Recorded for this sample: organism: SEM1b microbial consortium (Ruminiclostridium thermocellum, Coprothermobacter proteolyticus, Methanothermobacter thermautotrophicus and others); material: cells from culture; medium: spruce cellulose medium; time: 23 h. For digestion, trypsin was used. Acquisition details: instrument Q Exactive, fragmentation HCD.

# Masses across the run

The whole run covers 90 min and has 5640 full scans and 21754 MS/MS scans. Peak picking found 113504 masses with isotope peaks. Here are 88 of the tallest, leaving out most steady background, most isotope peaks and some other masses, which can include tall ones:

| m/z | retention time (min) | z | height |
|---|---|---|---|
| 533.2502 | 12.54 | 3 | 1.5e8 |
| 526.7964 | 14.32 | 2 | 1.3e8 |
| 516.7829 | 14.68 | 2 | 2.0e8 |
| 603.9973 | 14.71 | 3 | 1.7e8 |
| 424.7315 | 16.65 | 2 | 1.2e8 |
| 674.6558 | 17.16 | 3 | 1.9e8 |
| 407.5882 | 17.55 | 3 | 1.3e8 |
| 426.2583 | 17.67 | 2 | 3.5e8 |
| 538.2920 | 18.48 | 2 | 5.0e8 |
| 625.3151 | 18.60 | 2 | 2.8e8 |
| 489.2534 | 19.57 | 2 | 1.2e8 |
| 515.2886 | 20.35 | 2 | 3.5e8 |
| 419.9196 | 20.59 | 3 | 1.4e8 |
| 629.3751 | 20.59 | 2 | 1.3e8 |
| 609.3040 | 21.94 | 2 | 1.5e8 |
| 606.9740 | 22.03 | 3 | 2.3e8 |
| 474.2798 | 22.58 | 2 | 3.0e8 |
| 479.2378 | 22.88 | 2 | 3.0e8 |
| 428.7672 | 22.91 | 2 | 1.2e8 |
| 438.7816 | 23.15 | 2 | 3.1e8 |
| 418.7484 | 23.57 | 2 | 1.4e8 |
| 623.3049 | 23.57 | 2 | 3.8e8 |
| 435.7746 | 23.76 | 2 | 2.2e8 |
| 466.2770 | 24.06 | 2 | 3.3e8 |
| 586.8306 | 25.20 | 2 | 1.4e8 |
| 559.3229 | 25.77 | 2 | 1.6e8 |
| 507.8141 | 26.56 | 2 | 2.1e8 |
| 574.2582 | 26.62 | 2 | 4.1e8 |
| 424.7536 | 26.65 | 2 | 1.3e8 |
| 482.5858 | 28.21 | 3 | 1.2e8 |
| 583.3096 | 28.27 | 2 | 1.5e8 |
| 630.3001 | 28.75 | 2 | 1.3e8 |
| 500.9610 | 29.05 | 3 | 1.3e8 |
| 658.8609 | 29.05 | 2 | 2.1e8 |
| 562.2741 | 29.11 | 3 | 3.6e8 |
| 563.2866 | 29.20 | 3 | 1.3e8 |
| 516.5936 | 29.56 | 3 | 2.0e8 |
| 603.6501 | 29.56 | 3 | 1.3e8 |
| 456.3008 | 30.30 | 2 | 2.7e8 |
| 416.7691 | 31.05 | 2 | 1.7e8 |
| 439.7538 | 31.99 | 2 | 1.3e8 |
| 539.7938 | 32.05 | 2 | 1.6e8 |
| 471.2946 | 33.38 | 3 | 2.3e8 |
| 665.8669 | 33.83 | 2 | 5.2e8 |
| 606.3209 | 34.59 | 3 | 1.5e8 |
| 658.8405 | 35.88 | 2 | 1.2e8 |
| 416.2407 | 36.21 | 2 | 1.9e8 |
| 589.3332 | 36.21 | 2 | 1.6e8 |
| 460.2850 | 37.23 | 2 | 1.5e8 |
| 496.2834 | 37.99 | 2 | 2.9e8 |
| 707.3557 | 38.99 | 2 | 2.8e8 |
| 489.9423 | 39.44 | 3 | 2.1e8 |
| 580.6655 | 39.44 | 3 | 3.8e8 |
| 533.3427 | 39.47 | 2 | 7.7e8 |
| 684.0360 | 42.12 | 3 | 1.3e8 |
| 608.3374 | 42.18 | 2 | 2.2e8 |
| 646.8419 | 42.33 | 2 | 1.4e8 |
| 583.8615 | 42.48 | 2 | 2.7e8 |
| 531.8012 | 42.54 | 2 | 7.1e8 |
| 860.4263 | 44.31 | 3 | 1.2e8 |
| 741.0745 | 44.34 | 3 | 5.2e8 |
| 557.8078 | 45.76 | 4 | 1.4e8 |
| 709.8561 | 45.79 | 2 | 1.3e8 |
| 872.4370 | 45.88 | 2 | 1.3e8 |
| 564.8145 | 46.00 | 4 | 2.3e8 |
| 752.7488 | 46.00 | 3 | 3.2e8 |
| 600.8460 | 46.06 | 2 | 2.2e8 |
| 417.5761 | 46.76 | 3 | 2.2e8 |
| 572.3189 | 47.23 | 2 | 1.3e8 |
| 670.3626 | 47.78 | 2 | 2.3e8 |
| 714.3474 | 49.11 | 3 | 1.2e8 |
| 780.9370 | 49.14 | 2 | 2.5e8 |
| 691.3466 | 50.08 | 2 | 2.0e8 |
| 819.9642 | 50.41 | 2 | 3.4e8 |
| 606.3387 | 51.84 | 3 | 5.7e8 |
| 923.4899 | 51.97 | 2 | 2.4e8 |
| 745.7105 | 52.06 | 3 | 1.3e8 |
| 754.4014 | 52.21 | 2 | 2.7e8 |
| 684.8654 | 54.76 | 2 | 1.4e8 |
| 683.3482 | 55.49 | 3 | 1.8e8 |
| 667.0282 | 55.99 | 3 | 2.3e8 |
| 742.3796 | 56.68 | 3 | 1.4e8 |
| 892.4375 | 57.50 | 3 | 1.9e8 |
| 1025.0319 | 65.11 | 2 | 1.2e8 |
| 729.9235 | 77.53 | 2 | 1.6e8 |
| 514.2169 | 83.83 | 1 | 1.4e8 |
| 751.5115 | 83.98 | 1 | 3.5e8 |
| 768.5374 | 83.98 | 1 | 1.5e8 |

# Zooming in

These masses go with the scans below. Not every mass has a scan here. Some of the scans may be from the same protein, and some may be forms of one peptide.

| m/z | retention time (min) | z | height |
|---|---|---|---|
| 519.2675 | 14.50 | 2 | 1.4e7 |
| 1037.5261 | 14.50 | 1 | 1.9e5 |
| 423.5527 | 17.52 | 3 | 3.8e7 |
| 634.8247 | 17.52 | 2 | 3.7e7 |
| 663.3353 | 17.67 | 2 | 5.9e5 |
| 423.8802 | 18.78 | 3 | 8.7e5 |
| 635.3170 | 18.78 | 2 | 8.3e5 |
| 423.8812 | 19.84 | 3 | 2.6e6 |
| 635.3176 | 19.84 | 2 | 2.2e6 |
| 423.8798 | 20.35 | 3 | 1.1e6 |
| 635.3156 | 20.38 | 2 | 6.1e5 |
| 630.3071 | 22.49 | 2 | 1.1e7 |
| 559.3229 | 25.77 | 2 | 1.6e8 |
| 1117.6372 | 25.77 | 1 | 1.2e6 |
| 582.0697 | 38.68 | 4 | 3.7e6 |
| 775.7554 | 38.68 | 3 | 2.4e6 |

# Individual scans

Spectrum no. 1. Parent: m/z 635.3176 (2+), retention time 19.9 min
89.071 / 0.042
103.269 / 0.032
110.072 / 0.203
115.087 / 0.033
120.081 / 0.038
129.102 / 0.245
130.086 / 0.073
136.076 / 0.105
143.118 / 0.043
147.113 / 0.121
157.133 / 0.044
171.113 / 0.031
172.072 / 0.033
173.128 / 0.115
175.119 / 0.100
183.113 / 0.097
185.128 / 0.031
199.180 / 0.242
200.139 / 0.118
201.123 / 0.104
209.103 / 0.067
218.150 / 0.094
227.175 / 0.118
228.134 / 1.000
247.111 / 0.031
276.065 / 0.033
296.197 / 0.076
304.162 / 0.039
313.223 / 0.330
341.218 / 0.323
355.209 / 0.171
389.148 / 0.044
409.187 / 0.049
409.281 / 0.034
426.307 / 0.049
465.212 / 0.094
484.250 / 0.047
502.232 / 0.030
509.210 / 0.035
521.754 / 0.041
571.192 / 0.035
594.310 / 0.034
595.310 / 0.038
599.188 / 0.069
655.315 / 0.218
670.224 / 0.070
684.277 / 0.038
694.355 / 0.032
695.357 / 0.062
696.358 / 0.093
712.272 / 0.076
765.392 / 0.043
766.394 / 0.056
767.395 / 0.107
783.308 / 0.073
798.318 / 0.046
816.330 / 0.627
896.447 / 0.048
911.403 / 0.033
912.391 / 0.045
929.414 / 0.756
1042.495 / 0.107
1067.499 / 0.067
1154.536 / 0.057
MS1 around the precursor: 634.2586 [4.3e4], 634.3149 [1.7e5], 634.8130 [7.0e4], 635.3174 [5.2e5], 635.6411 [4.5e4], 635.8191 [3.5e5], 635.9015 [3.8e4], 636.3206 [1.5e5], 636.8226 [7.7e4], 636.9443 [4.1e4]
Interpretation: GGLILC[+57.0215]GN[+0.9840]EHAK - strong
Peak assignments:
- 110.072: imm(H)
- 129.102: y1-H2O+
- 130.086: y1-NH3+
- 143.118: internal-GL-CO
- 147.113: y1+
- 171.113: internal-GL
- 199.180: internal-LI-CO
- 200.139: a3+
- 201.123: y2-NH3+
- 209.103: internal-HA
- 218.150: y2+
- 227.175: internal-LI
- 228.134: b3+
- 313.223: a4+
- 341.218: b4+
- 355.209: y3+
- 465.212: y8++
- 484.250: y4+
- 521.754: y9++
- 798.318: y7-H2O+
- 816.330: y7+
- 911.403: y8-H2O+
- 912.391: y8-NH3+
- 929.414: y8+
- 1042.495: y9+

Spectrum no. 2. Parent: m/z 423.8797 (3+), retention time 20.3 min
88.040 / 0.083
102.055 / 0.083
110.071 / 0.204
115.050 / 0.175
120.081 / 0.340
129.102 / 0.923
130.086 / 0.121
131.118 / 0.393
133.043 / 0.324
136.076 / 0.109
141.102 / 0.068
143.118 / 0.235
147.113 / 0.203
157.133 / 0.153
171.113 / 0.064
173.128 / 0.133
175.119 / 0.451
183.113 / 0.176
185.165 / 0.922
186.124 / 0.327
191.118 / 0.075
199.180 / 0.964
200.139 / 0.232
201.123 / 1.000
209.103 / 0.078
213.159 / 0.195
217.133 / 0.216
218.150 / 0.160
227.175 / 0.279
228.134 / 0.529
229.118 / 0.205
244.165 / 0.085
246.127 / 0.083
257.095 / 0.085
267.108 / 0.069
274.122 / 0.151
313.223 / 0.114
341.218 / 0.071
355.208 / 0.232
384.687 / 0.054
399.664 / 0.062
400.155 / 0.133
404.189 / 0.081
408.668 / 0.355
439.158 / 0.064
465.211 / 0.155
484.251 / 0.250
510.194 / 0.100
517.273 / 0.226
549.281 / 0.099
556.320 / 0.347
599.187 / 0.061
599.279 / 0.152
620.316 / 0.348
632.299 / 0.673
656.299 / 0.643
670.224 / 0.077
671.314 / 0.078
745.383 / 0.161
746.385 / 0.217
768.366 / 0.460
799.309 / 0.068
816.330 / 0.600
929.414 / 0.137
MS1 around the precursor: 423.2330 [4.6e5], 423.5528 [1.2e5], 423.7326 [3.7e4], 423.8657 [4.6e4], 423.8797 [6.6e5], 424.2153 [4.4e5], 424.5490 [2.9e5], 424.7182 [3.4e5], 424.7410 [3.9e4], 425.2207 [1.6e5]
Same neutral mass as scan 1, in a different charge state and at about the same time. The peaks in common include scan 1's b4+, y1+, y2+, y3+, y4+, y7+, y8+ and y8++.
Interpretation: GGLILC[+57.0215]GN[+0.9840]EHAK - very strong
Peak assignments:
- 102.055: imm(E)
- 110.071: imm(H)
- 115.050: b2+
- 129.102: y1-H2O+
- 130.086: y1-NH3+
- 133.043: imm(C(cam))
- 147.113: y1+
- 200.139: a3+
- 201.123: y2-NH3+
- 218.150: y2+
- 228.134: b3+
- 313.223: a4+
- 341.218: b4+
- 355.208: y3+
- 399.664: y7-H2O++
- 400.155: y7-NH3++
- 408.668: y7++
- 439.158: internal-GN[+0.9840]EH
- 465.211: y8++
- 484.251: y4+
- 599.279: y5+
- 656.299: y6+
- 768.366: b8-H2O+
- 799.309: y7-NH3+
- 816.330: y7+
- 929.414: y8+

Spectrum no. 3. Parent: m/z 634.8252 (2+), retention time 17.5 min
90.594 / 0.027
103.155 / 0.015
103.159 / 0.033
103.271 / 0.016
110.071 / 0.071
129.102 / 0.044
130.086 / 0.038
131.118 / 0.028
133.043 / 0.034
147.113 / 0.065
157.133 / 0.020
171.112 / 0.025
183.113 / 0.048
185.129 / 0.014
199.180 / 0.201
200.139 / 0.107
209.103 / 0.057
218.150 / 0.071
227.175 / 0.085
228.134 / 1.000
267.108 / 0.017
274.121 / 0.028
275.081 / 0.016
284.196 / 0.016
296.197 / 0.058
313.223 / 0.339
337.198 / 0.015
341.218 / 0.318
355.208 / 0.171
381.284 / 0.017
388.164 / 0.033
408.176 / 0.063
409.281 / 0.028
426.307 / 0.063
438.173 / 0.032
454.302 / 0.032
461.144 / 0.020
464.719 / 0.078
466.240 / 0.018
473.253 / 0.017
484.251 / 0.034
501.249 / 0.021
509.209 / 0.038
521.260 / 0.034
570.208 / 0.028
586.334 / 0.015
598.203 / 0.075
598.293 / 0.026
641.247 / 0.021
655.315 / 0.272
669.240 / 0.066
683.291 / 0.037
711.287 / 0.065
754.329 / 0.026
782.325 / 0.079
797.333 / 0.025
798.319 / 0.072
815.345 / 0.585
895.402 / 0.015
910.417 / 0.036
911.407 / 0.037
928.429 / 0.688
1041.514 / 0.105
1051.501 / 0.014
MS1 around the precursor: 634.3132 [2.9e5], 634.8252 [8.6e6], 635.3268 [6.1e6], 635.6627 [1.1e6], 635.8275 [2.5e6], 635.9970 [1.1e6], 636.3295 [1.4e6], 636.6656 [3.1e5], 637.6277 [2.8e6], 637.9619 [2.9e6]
Compared with scan 2, this peptide measures about 0.98 Da lighter. Shared peaks include that scan's b3+, b4+, y1+, y2+, y3+ and y4+. Moved by the same mass, divided by the ion's charge: that scan's y5+ to 598.293, y6+ to 655.315, y7+ to 815.345, y7++ to 408.176, y8+ to 928.429.
Interpretation: GGLILC[+57.0215]GNEHAK - very strong
Peak assignments:
- 110.071: imm(H)
- 129.102: y1-H2O+
- 130.086: y1-NH3+
- 133.043: imm(C(cam))
- 147.113: y1+
- 171.112: internal-GL
- 199.180: internal-LI-CO
- 200.139: a3+
- 209.103: internal-HA
- 218.150: y2+
- 227.175: internal-LI
- 228.134: b3+
- 267.108: internal-EH
- 274.121: internal-LC[+57.0215]
- 284.196: internal-GLI
- 313.223: a4+
- 337.198: y3-H2O+
- 341.218: b4+
- 355.208: y3+
- 408.176: y7++
- 426.307: a5+
- 438.173: internal-GNEH
- 454.302: b5+
- 461.144: internal-C[+57.0215]GNE
- 464.719: y8++
- 466.240: y4-H2O+
- 484.251: y4+
- 521.260: y9++
- 598.293: y5+
- 655.315: y6+
- 797.333: y7-H2O+
- 798.319: y7-NH3+
- 815.345: y7+
- 910.417: y8-H2O+
- 911.407: y8-NH3+
- 928.429: y8+
- 1041.514: y9+
- 1051.501: b10+

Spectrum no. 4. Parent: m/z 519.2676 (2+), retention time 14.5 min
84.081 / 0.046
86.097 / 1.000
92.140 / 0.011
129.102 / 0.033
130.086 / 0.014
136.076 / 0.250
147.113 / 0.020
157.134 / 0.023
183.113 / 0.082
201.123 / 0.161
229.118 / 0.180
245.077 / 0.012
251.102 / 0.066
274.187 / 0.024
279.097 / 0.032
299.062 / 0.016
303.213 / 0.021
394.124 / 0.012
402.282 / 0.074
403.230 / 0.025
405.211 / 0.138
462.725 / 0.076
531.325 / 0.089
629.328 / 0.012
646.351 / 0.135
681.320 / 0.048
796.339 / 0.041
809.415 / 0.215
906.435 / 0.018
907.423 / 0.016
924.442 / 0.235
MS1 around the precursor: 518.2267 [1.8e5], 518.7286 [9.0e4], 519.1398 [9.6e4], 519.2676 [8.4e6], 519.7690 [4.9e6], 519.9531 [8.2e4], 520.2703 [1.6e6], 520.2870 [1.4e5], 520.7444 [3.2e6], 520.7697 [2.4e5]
Interpretation: IDYDEVRK - very strong
Peak assignments:
- 84.081: imm(K-NH3)
- 86.097: imm(L/I)
- 129.102: y1-H2O+
- 130.086: y1-NH3+
- 136.076: imm(Y)
- 147.113: y1+
- 201.123: a2+
- 229.118: b2+
- 245.077: internal-DE
- 251.102: internal-DY-CO
- 279.097: internal-DY
- 303.213: y2+
- 394.124: internal-DYD
- 402.282: y3+
- 405.211: y6++
- 462.725: y7++
- 531.325: y4+
- 629.328: y5-NH3+
- 646.351: y5+
- 809.415: y6+
- 906.435: y7-H2O+
- 907.423: y7-NH3+
- 924.442: y7+

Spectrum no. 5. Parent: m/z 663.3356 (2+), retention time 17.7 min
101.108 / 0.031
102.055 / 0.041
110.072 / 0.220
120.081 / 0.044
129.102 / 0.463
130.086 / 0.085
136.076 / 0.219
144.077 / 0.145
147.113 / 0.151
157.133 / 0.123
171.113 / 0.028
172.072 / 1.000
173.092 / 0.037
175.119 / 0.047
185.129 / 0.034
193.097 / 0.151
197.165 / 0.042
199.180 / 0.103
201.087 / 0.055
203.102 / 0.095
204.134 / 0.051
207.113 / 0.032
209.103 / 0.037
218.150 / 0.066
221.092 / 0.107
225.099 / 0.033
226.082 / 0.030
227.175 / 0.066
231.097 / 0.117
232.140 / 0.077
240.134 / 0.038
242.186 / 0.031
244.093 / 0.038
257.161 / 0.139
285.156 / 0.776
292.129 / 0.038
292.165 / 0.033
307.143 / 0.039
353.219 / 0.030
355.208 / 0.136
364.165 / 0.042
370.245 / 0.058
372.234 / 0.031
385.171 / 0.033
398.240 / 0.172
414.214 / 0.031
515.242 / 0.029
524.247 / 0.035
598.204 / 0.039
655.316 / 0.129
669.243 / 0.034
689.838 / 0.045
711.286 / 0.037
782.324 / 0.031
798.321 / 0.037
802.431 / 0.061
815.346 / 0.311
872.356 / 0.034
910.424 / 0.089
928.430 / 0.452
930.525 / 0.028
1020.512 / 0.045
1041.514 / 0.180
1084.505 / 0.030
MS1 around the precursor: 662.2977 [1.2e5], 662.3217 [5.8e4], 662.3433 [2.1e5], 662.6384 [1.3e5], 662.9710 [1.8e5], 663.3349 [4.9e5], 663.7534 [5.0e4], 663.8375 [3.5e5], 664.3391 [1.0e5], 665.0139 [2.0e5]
Compared with scan 3, the neutral mass is about 57.02 Da heavier. The peaks in common include scan 3's y1+, y2+, y3+, y6+, y7+, y8+ and y9+. Shifted by that mass: that scan's b3+ to 285.156, b4+ to 398.240.
Interpretation: [+57.0215]-GGLILC[+57.0215]GNEHAK - moderate
Peak assignments:
- 101.108: imm(K)
- 102.055: imm(E)
- 110.072: imm(H)
- 129.102: y1-H2O+
- 130.086: y1-NH3+
- 144.077: a2+
- 147.113: y1+
- 171.113: internal-GL
- 172.072: b2+
- 199.180: internal-LI-CO
- 209.103: internal-HA
- 218.150: y2+
- 226.082: internal-NE-H2O
- 227.175: internal-LI
- 244.093: internal-NE
- 257.161: a3+
- 285.156: b3+
- 355.208: y3+
- 370.245: a4+
- 398.240: b4+
- 655.316: y6+
- 798.321: y7-NH3+
- 815.346: y7+
- 910.424: y8-H2O+
- 928.430: y8+
- 1041.514: y9+

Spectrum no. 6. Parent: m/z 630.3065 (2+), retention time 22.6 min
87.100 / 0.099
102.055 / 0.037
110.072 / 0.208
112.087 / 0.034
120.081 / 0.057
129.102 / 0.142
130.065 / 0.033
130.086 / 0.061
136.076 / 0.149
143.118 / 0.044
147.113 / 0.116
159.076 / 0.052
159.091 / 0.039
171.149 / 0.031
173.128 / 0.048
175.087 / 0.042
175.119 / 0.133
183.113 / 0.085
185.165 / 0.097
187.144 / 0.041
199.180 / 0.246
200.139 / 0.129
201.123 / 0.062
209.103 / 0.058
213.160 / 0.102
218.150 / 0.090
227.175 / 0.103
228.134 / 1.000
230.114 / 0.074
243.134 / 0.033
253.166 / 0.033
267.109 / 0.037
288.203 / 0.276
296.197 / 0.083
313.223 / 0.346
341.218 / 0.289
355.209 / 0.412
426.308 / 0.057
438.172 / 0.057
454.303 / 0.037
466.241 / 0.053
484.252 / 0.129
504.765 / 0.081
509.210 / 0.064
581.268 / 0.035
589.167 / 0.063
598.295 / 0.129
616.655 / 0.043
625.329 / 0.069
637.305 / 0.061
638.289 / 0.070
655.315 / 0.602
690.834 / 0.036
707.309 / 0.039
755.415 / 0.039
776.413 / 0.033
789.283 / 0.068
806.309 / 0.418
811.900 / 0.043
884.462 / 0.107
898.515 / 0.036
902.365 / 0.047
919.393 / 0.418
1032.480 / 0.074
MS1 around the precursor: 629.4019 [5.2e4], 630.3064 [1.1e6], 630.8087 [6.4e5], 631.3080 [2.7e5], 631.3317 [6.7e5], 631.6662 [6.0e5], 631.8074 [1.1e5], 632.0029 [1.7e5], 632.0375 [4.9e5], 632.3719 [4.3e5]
Compared with scan 3, this peptide measures about 9.04 Da lighter. Recurring here: that scan's b4+, b5+, y1+, y2+, y3+, y4+, y5+ and y6+. Moved by the same mass: that scan's y7+ to 806.309, y8+ to 919.393, y9+ to 1032.480.
Interpretation: GGLILC[+47.9847]GNEHAK - strong
Peak assignments:
- 102.055: imm(E)
- 110.072: imm(H)
- 129.102: y1-H2O+
- 130.086: y1-NH3+
- 147.113: y1+
- 199.180: internal-LI-CO
- 200.139: a3+
- 201.123: y2-NH3+
- 209.103: internal-HA
- 218.150: y2+
- 227.175: internal-LI
- 228.134: b3+
- 267.109: internal-EH
- 313.223: a4+
- 341.218: b4+
- 355.209: y3+
- 426.308: a5+
- 438.172: internal-GNEH
- 454.303: b5+
- 466.241: y4-H2O+
- 484.252: y4+
- 581.268: y5-NH3+
- 598.295: y5+
- 637.305: y6-H2O+
- 638.289: y6-NH3+
- 655.315: y6+
- 789.283: y7-NH3+
- 806.309: y7+
- 902.365: y8-NH3+
- 919.393: y8+
- 1032.480: y9+

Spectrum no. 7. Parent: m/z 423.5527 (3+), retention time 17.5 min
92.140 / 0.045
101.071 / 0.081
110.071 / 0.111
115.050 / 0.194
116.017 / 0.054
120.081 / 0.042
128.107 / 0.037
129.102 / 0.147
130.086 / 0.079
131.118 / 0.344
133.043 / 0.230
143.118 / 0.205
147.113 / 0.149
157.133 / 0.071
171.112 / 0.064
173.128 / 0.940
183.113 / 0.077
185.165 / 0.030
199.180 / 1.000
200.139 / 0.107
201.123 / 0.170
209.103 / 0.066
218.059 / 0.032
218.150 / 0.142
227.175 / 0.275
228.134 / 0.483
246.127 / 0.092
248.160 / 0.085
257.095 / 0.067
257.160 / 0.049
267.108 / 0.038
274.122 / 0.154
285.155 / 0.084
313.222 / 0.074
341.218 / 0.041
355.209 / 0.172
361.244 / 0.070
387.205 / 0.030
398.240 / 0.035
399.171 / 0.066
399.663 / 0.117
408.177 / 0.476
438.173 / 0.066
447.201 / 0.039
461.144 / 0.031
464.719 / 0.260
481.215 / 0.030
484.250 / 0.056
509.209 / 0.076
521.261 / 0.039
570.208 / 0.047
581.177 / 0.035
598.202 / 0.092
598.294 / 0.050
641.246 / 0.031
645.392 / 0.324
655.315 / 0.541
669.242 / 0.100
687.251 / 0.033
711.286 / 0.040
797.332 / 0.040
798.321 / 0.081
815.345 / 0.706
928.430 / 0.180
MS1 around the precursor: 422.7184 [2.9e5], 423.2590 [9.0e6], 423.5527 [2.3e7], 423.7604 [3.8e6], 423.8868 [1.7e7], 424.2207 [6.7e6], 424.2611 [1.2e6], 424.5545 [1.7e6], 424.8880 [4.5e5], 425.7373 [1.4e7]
The same neutral mass as scan 3, in a different charge state and at about the same time. Shared peaks include that scan's y4+, y5+, y6+, y7+, y7++, y8+, y8++ and y9++.
Interpretation: GGLILC[+57.0215]GNEHAK - very strong
Peak assignments:
- 110.071: imm(H)
- 115.050: b2+
- 129.102: y1-H2O+
- 130.086: y1-NH3+
- 133.043: imm(C(cam))
- 143.118: internal-GL-CO
- 147.113: y1+
- 171.112: internal-GL
- 199.180: internal-LI-CO
- 200.139: a3+
- 201.123: y2-NH3+
- 209.103: internal-HA
- 218.059: internal-C[+57.0215]G
- 218.150: y2+
- 227.175: internal-LI
- 228.134: b3+
- 246.127: internal-LC[+57.0215]-CO
- 267.108: internal-EH
- 274.122: internal-LC[+57.0215]
- 313.222: a4+
- 341.218: b4+
- 355.209: y3+
- 387.205: internal-ILC[+57.0215]
- 399.171: y7-H2O++
- 399.663: y7-NH3++
- 408.177: y7++
- 438.173: internal-GNEH
- 461.144: internal-C[+57.0215]GNE
- 464.719: y8++
- 484.250: y4+
- 521.261: y9++
- 598.294: y5+
- 655.315: y6+
- 797.332: y7-H2O+
- 798.321: y7-NH3+
- 815.345: y7+
- 928.430: y8+

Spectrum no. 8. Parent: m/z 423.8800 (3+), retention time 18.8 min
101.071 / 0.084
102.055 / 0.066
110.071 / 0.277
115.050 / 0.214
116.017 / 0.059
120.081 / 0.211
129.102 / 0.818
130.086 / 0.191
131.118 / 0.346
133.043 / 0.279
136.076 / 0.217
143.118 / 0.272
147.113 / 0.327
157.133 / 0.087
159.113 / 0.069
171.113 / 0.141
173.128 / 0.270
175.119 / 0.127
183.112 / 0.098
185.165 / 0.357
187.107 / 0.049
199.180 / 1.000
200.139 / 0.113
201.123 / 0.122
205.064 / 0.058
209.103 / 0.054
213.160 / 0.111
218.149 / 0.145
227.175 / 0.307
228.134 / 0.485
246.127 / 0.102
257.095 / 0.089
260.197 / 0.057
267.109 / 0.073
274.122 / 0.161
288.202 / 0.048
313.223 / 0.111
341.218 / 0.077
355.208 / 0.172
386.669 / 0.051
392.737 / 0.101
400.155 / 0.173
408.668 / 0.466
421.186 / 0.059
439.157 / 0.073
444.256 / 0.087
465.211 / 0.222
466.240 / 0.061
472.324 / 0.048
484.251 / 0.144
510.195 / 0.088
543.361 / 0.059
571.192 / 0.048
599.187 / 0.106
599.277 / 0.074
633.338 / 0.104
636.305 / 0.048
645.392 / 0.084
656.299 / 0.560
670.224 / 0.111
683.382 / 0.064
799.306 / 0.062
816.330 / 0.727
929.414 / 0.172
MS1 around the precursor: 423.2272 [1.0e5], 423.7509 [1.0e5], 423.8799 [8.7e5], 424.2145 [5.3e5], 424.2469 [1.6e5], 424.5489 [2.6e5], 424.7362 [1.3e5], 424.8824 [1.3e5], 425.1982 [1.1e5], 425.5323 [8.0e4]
Same precursor as scan 2, but 2 min earlier. Shared peaks include scan 2's y3+, y4+, y5+, y6+, y7+, y7++, y8+ and y8++.
Interpretation: GGLILC[+57.0215]GN[+0.9840]EHAK - very strong
Peak assignments:
- 102.055: imm(E)
- 110.071: imm(H)
- 115.050: b2+
- 129.102: y1-H2O+
- 130.086: y1-NH3+
- 133.043: imm(C(cam))
- 143.118: internal-GL-CO
- 147.113: y1+
- 171.113: internal-GL
- 199.180: internal-LI-CO
- 200.139: a3+
- 201.123: y2-NH3+
- 209.103: internal-HA
- 218.149: y2+
- 227.175: internal-LI
- 228.134: b3+
- 246.127: internal-LC[+57.0215]-CO
- 267.109: internal-EH
- 274.122: internal-LC[+57.0215]
- 313.223: a4+
- 341.218: b4+
- 355.208: y3+
- 400.155: y7-NH3++
- 408.668: y7++
- 439.157: internal-GN[+0.9840]EH
- 465.211: y8++
- 466.240: y4-H2O+
- 484.251: y4+
- 599.277: y5+
- 656.299: y6+
- 799.306: y7-NH3+
- 816.330: y7+
- 929.414: y8+

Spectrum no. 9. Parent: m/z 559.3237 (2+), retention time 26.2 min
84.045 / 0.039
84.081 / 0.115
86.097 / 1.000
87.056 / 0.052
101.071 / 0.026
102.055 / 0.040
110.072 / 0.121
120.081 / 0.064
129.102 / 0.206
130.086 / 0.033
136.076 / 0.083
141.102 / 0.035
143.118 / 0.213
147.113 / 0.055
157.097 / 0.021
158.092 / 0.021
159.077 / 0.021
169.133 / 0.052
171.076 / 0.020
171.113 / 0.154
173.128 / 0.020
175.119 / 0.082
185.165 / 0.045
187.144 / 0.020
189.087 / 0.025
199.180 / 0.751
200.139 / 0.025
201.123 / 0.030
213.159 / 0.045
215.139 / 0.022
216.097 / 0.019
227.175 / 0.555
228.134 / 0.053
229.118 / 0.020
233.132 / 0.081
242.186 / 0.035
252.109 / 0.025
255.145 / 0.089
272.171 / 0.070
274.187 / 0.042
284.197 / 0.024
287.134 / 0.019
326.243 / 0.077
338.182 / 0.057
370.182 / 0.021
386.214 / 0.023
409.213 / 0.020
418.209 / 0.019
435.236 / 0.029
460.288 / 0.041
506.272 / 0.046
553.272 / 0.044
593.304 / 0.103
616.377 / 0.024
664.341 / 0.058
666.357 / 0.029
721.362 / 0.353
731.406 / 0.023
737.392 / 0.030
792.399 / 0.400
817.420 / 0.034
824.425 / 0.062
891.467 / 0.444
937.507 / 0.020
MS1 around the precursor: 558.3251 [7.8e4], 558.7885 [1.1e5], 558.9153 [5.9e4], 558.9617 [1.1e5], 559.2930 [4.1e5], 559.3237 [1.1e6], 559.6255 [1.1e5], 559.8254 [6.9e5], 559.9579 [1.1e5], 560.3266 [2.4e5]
Interpretation: LIVAGASAYPR - very strong
Peak assignments:
- 86.097: imm(L/I)
- 136.076: imm(Y)
- 143.118: internal-VA-CO
- 158.092: y1-NH3+
- 159.077: internal-AS
- 171.113: internal-VA
- 175.119: y1+
- 185.165: internal-IV-CO
- 199.180: a2+
- 213.159: internal-IV
- 216.097: internal-GAS
- 227.175: b2+
- 228.134: internal-VAG
- 255.145: y2-NH3+
- 272.171: y2+
- 284.197: internal-IVA
- 287.134: internal-AGAS
- 326.243: b3+
- 418.209: y3-NH3+
- 435.236: y3+
- 506.272: y4+
- 593.304: y5+
- 664.341: y6+
- 721.362: y7+
- 792.399: y8+
- 891.467: y9+
Probably mixed in: M[+15.9949]IINHNISALNTYR (3+), giving y2+ 338.182, y4+ 553.272, y5+ 666.357, y6+ 737.392, y7+ 824.425, y8+ 937.507

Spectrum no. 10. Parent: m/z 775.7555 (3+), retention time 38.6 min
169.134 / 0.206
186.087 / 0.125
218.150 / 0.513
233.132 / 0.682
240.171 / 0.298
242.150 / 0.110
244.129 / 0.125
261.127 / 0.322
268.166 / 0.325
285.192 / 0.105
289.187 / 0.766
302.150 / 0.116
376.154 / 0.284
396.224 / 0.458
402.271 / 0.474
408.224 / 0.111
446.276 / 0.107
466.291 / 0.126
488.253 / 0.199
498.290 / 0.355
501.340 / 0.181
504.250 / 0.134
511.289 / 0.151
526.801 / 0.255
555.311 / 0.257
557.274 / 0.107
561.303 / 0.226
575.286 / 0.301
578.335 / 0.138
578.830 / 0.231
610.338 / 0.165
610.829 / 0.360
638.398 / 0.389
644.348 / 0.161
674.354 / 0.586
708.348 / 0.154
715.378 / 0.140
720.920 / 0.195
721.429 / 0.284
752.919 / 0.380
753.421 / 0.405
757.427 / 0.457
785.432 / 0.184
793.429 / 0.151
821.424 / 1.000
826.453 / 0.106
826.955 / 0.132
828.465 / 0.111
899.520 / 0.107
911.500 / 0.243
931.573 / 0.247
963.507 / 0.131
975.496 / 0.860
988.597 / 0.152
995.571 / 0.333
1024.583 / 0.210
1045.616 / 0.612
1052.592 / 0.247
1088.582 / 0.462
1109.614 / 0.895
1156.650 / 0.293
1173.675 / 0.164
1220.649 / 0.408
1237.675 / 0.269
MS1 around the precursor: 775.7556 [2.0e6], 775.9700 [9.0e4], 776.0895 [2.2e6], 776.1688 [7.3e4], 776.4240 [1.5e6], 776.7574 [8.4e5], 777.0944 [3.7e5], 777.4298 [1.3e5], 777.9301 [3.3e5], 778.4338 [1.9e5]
Interpretation: M[+15.9949]IDKAVFPGIQGGPLM[+15.9949]HVIAAK - very strong
Peak assignments:
- 186.087: internal-QG
- 218.150: y2+
- 233.132: a2+
- 242.150: internal-IQ
- 244.129: internal-DK
- 261.127: b2+
- 268.166: internal-PGI
- 289.187: y3+
- 302.150: internal-FPG
- 376.154: b3+
- 396.224: internal-PGIQ
- 402.271: y4+
- 446.276: internal-KAVF
- 466.291: y9-CH4SO++
- 488.253: b9++
- 498.290: y9++
- 501.340: y5+
- 504.250: b4+
- 511.289: b5-CH4SO+
- 526.801: y10++
- 555.311: y11++
- 557.274: b5-H2O+
- 575.286: b5+
- 610.829: y12-NH3++
- 638.398: y6+
- 674.354: b6+
- 720.920: y15-CH4SO++
- 752.919: y15++
- 753.421: y15++ M+1
- 757.427: b7-CH4SO+
- 785.432: y7+
- 793.429: a7+
- 821.424: b7+
- 826.453: y16++
- 826.955: y16++ M+1
- 911.500: y18++
- 931.573: y9-CH4SO+
- 975.496: b9+
- 988.597: y10-CH4SO+
- 995.571: y9+
- 1024.583: b10-CH4SO+
- 1045.616: y11-CH4SO+
- 1052.592: y10+
- 1088.582: b10+
- 1109.614: y11+
- 1173.675: y12-CH4SO+
- 1220.649: y12-NH3+
- 1237.675: y12+

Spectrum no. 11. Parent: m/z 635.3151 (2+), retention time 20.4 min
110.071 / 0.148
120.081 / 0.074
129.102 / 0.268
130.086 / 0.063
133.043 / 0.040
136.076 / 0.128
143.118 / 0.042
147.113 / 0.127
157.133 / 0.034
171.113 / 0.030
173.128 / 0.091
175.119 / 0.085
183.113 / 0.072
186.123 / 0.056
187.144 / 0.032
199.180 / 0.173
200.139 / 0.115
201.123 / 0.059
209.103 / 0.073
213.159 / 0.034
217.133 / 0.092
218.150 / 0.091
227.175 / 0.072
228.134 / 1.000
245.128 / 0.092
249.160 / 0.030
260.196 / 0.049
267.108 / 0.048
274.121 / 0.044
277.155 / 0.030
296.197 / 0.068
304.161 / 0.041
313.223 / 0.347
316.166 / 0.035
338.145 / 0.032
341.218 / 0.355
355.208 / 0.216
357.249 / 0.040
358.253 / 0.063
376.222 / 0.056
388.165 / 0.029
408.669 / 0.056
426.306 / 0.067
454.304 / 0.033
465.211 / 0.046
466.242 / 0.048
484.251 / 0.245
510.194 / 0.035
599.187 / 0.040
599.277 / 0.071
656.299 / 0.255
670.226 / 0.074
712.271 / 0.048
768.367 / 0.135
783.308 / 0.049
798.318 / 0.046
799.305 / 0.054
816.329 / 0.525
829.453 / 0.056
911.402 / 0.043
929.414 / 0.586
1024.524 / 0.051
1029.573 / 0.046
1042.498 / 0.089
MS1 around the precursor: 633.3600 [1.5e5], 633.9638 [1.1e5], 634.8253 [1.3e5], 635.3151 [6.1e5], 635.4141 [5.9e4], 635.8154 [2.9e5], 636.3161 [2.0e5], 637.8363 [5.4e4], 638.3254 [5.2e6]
Same neutral mass as scan 2, in a different charge state and at about the same time. The peaks in common include scan 2's y3+, y4+, y5+, y6+, y7+, y7++, y8+ and y8++.
Interpretation: GGLILC[+57.0215]GN[+0.9840]EHAK - very strong
Peak assignments:
- 110.071: imm(H)
- 129.102: y1-H2O+
- 130.086: y1-NH3+
- 133.043: imm(C(cam))
- 143.118: internal-GL-CO
- 147.113: y1+
- 171.113: internal-GL
- 199.180: internal-LI-CO
- 200.139: a3+
- 201.123: y2-NH3+
- 209.103: internal-HA
- 218.150: y2+
- 227.175: internal-LI
- 228.134: b3+
- 267.108: internal-EH
- 274.121: internal-LC[+57.0215]
- 313.223: a4+
- 338.145: internal-EHA
- 341.218: b4+
- 355.208: y3+
- 408.669: y7++
- 426.306: a5+
- 454.304: b5+
- 465.211: y8++
- 466.242: y4-H2O+
- 484.251: y4+
- 599.277: y5+
- 656.299: y6+
- 768.367: b8-H2O+
- 798.318: y7-H2O+
- 799.305: y7-NH3+
- 816.329: y7+
- 911.402: y8-H2O+
- 929.414: y8+
- 1042.498: y9+

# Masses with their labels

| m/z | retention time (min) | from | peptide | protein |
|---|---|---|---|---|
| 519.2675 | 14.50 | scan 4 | IDYDEVRK | glyA |
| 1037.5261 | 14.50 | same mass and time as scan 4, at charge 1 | IDYDEVRK | glyA |
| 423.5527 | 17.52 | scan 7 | GGLILC[+57.0215]GNEHAK | glyA |
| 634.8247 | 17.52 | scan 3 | GGLILC[+57.0215]GNEHAK | glyA |
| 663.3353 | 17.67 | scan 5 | [+57.0215]-GGLILC[+57.0215]GNEHAK (uncertain) | glyA, if the peptide is right |
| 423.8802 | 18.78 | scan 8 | GGLILC[+57.0215]GN[+0.9840]EHAK | glyA |
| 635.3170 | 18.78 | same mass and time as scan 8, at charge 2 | GGLILC[+57.0215]GN[+0.9840]EHAK | glyA |
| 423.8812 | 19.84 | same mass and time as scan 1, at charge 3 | GGLILC[+57.0215]GN[+0.9840]EHAK | glyA |
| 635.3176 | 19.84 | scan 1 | GGLILC[+57.0215]GN[+0.9840]EHAK | glyA |
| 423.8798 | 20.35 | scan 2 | GGLILC[+57.0215]GN[+0.9840]EHAK | glyA |
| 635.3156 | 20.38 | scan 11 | GGLILC[+57.0215]GN[+0.9840]EHAK | glyA |
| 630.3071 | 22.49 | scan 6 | GGLILC[+47.9847]GNEHAK | glyA |
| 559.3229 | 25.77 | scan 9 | LIVAGASAYPR | glyA |
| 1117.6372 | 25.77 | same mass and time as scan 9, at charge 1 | LIVAGASAYPR | glyA |
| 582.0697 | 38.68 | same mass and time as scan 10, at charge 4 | M[+15.9949]IDKAVFPGIQGGPLM[+15.9949]HVIAAK | glyA |
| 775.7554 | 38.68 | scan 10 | M[+15.9949]IDKAVFPGIQGGPLM[+15.9949]HVIAAK | glyA |

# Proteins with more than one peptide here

- Scans 1, 2, 3, 4, 6, 7, 8, 9, 10 and 11: 4 peptides of Serine hydroxymethyltransferase (glyA, A3DEB1, Acetivibrio thermocellus). These scans cover residues 153-160, 169-179 and 236-269 of its 412 residues. Scan 5 may belong here too.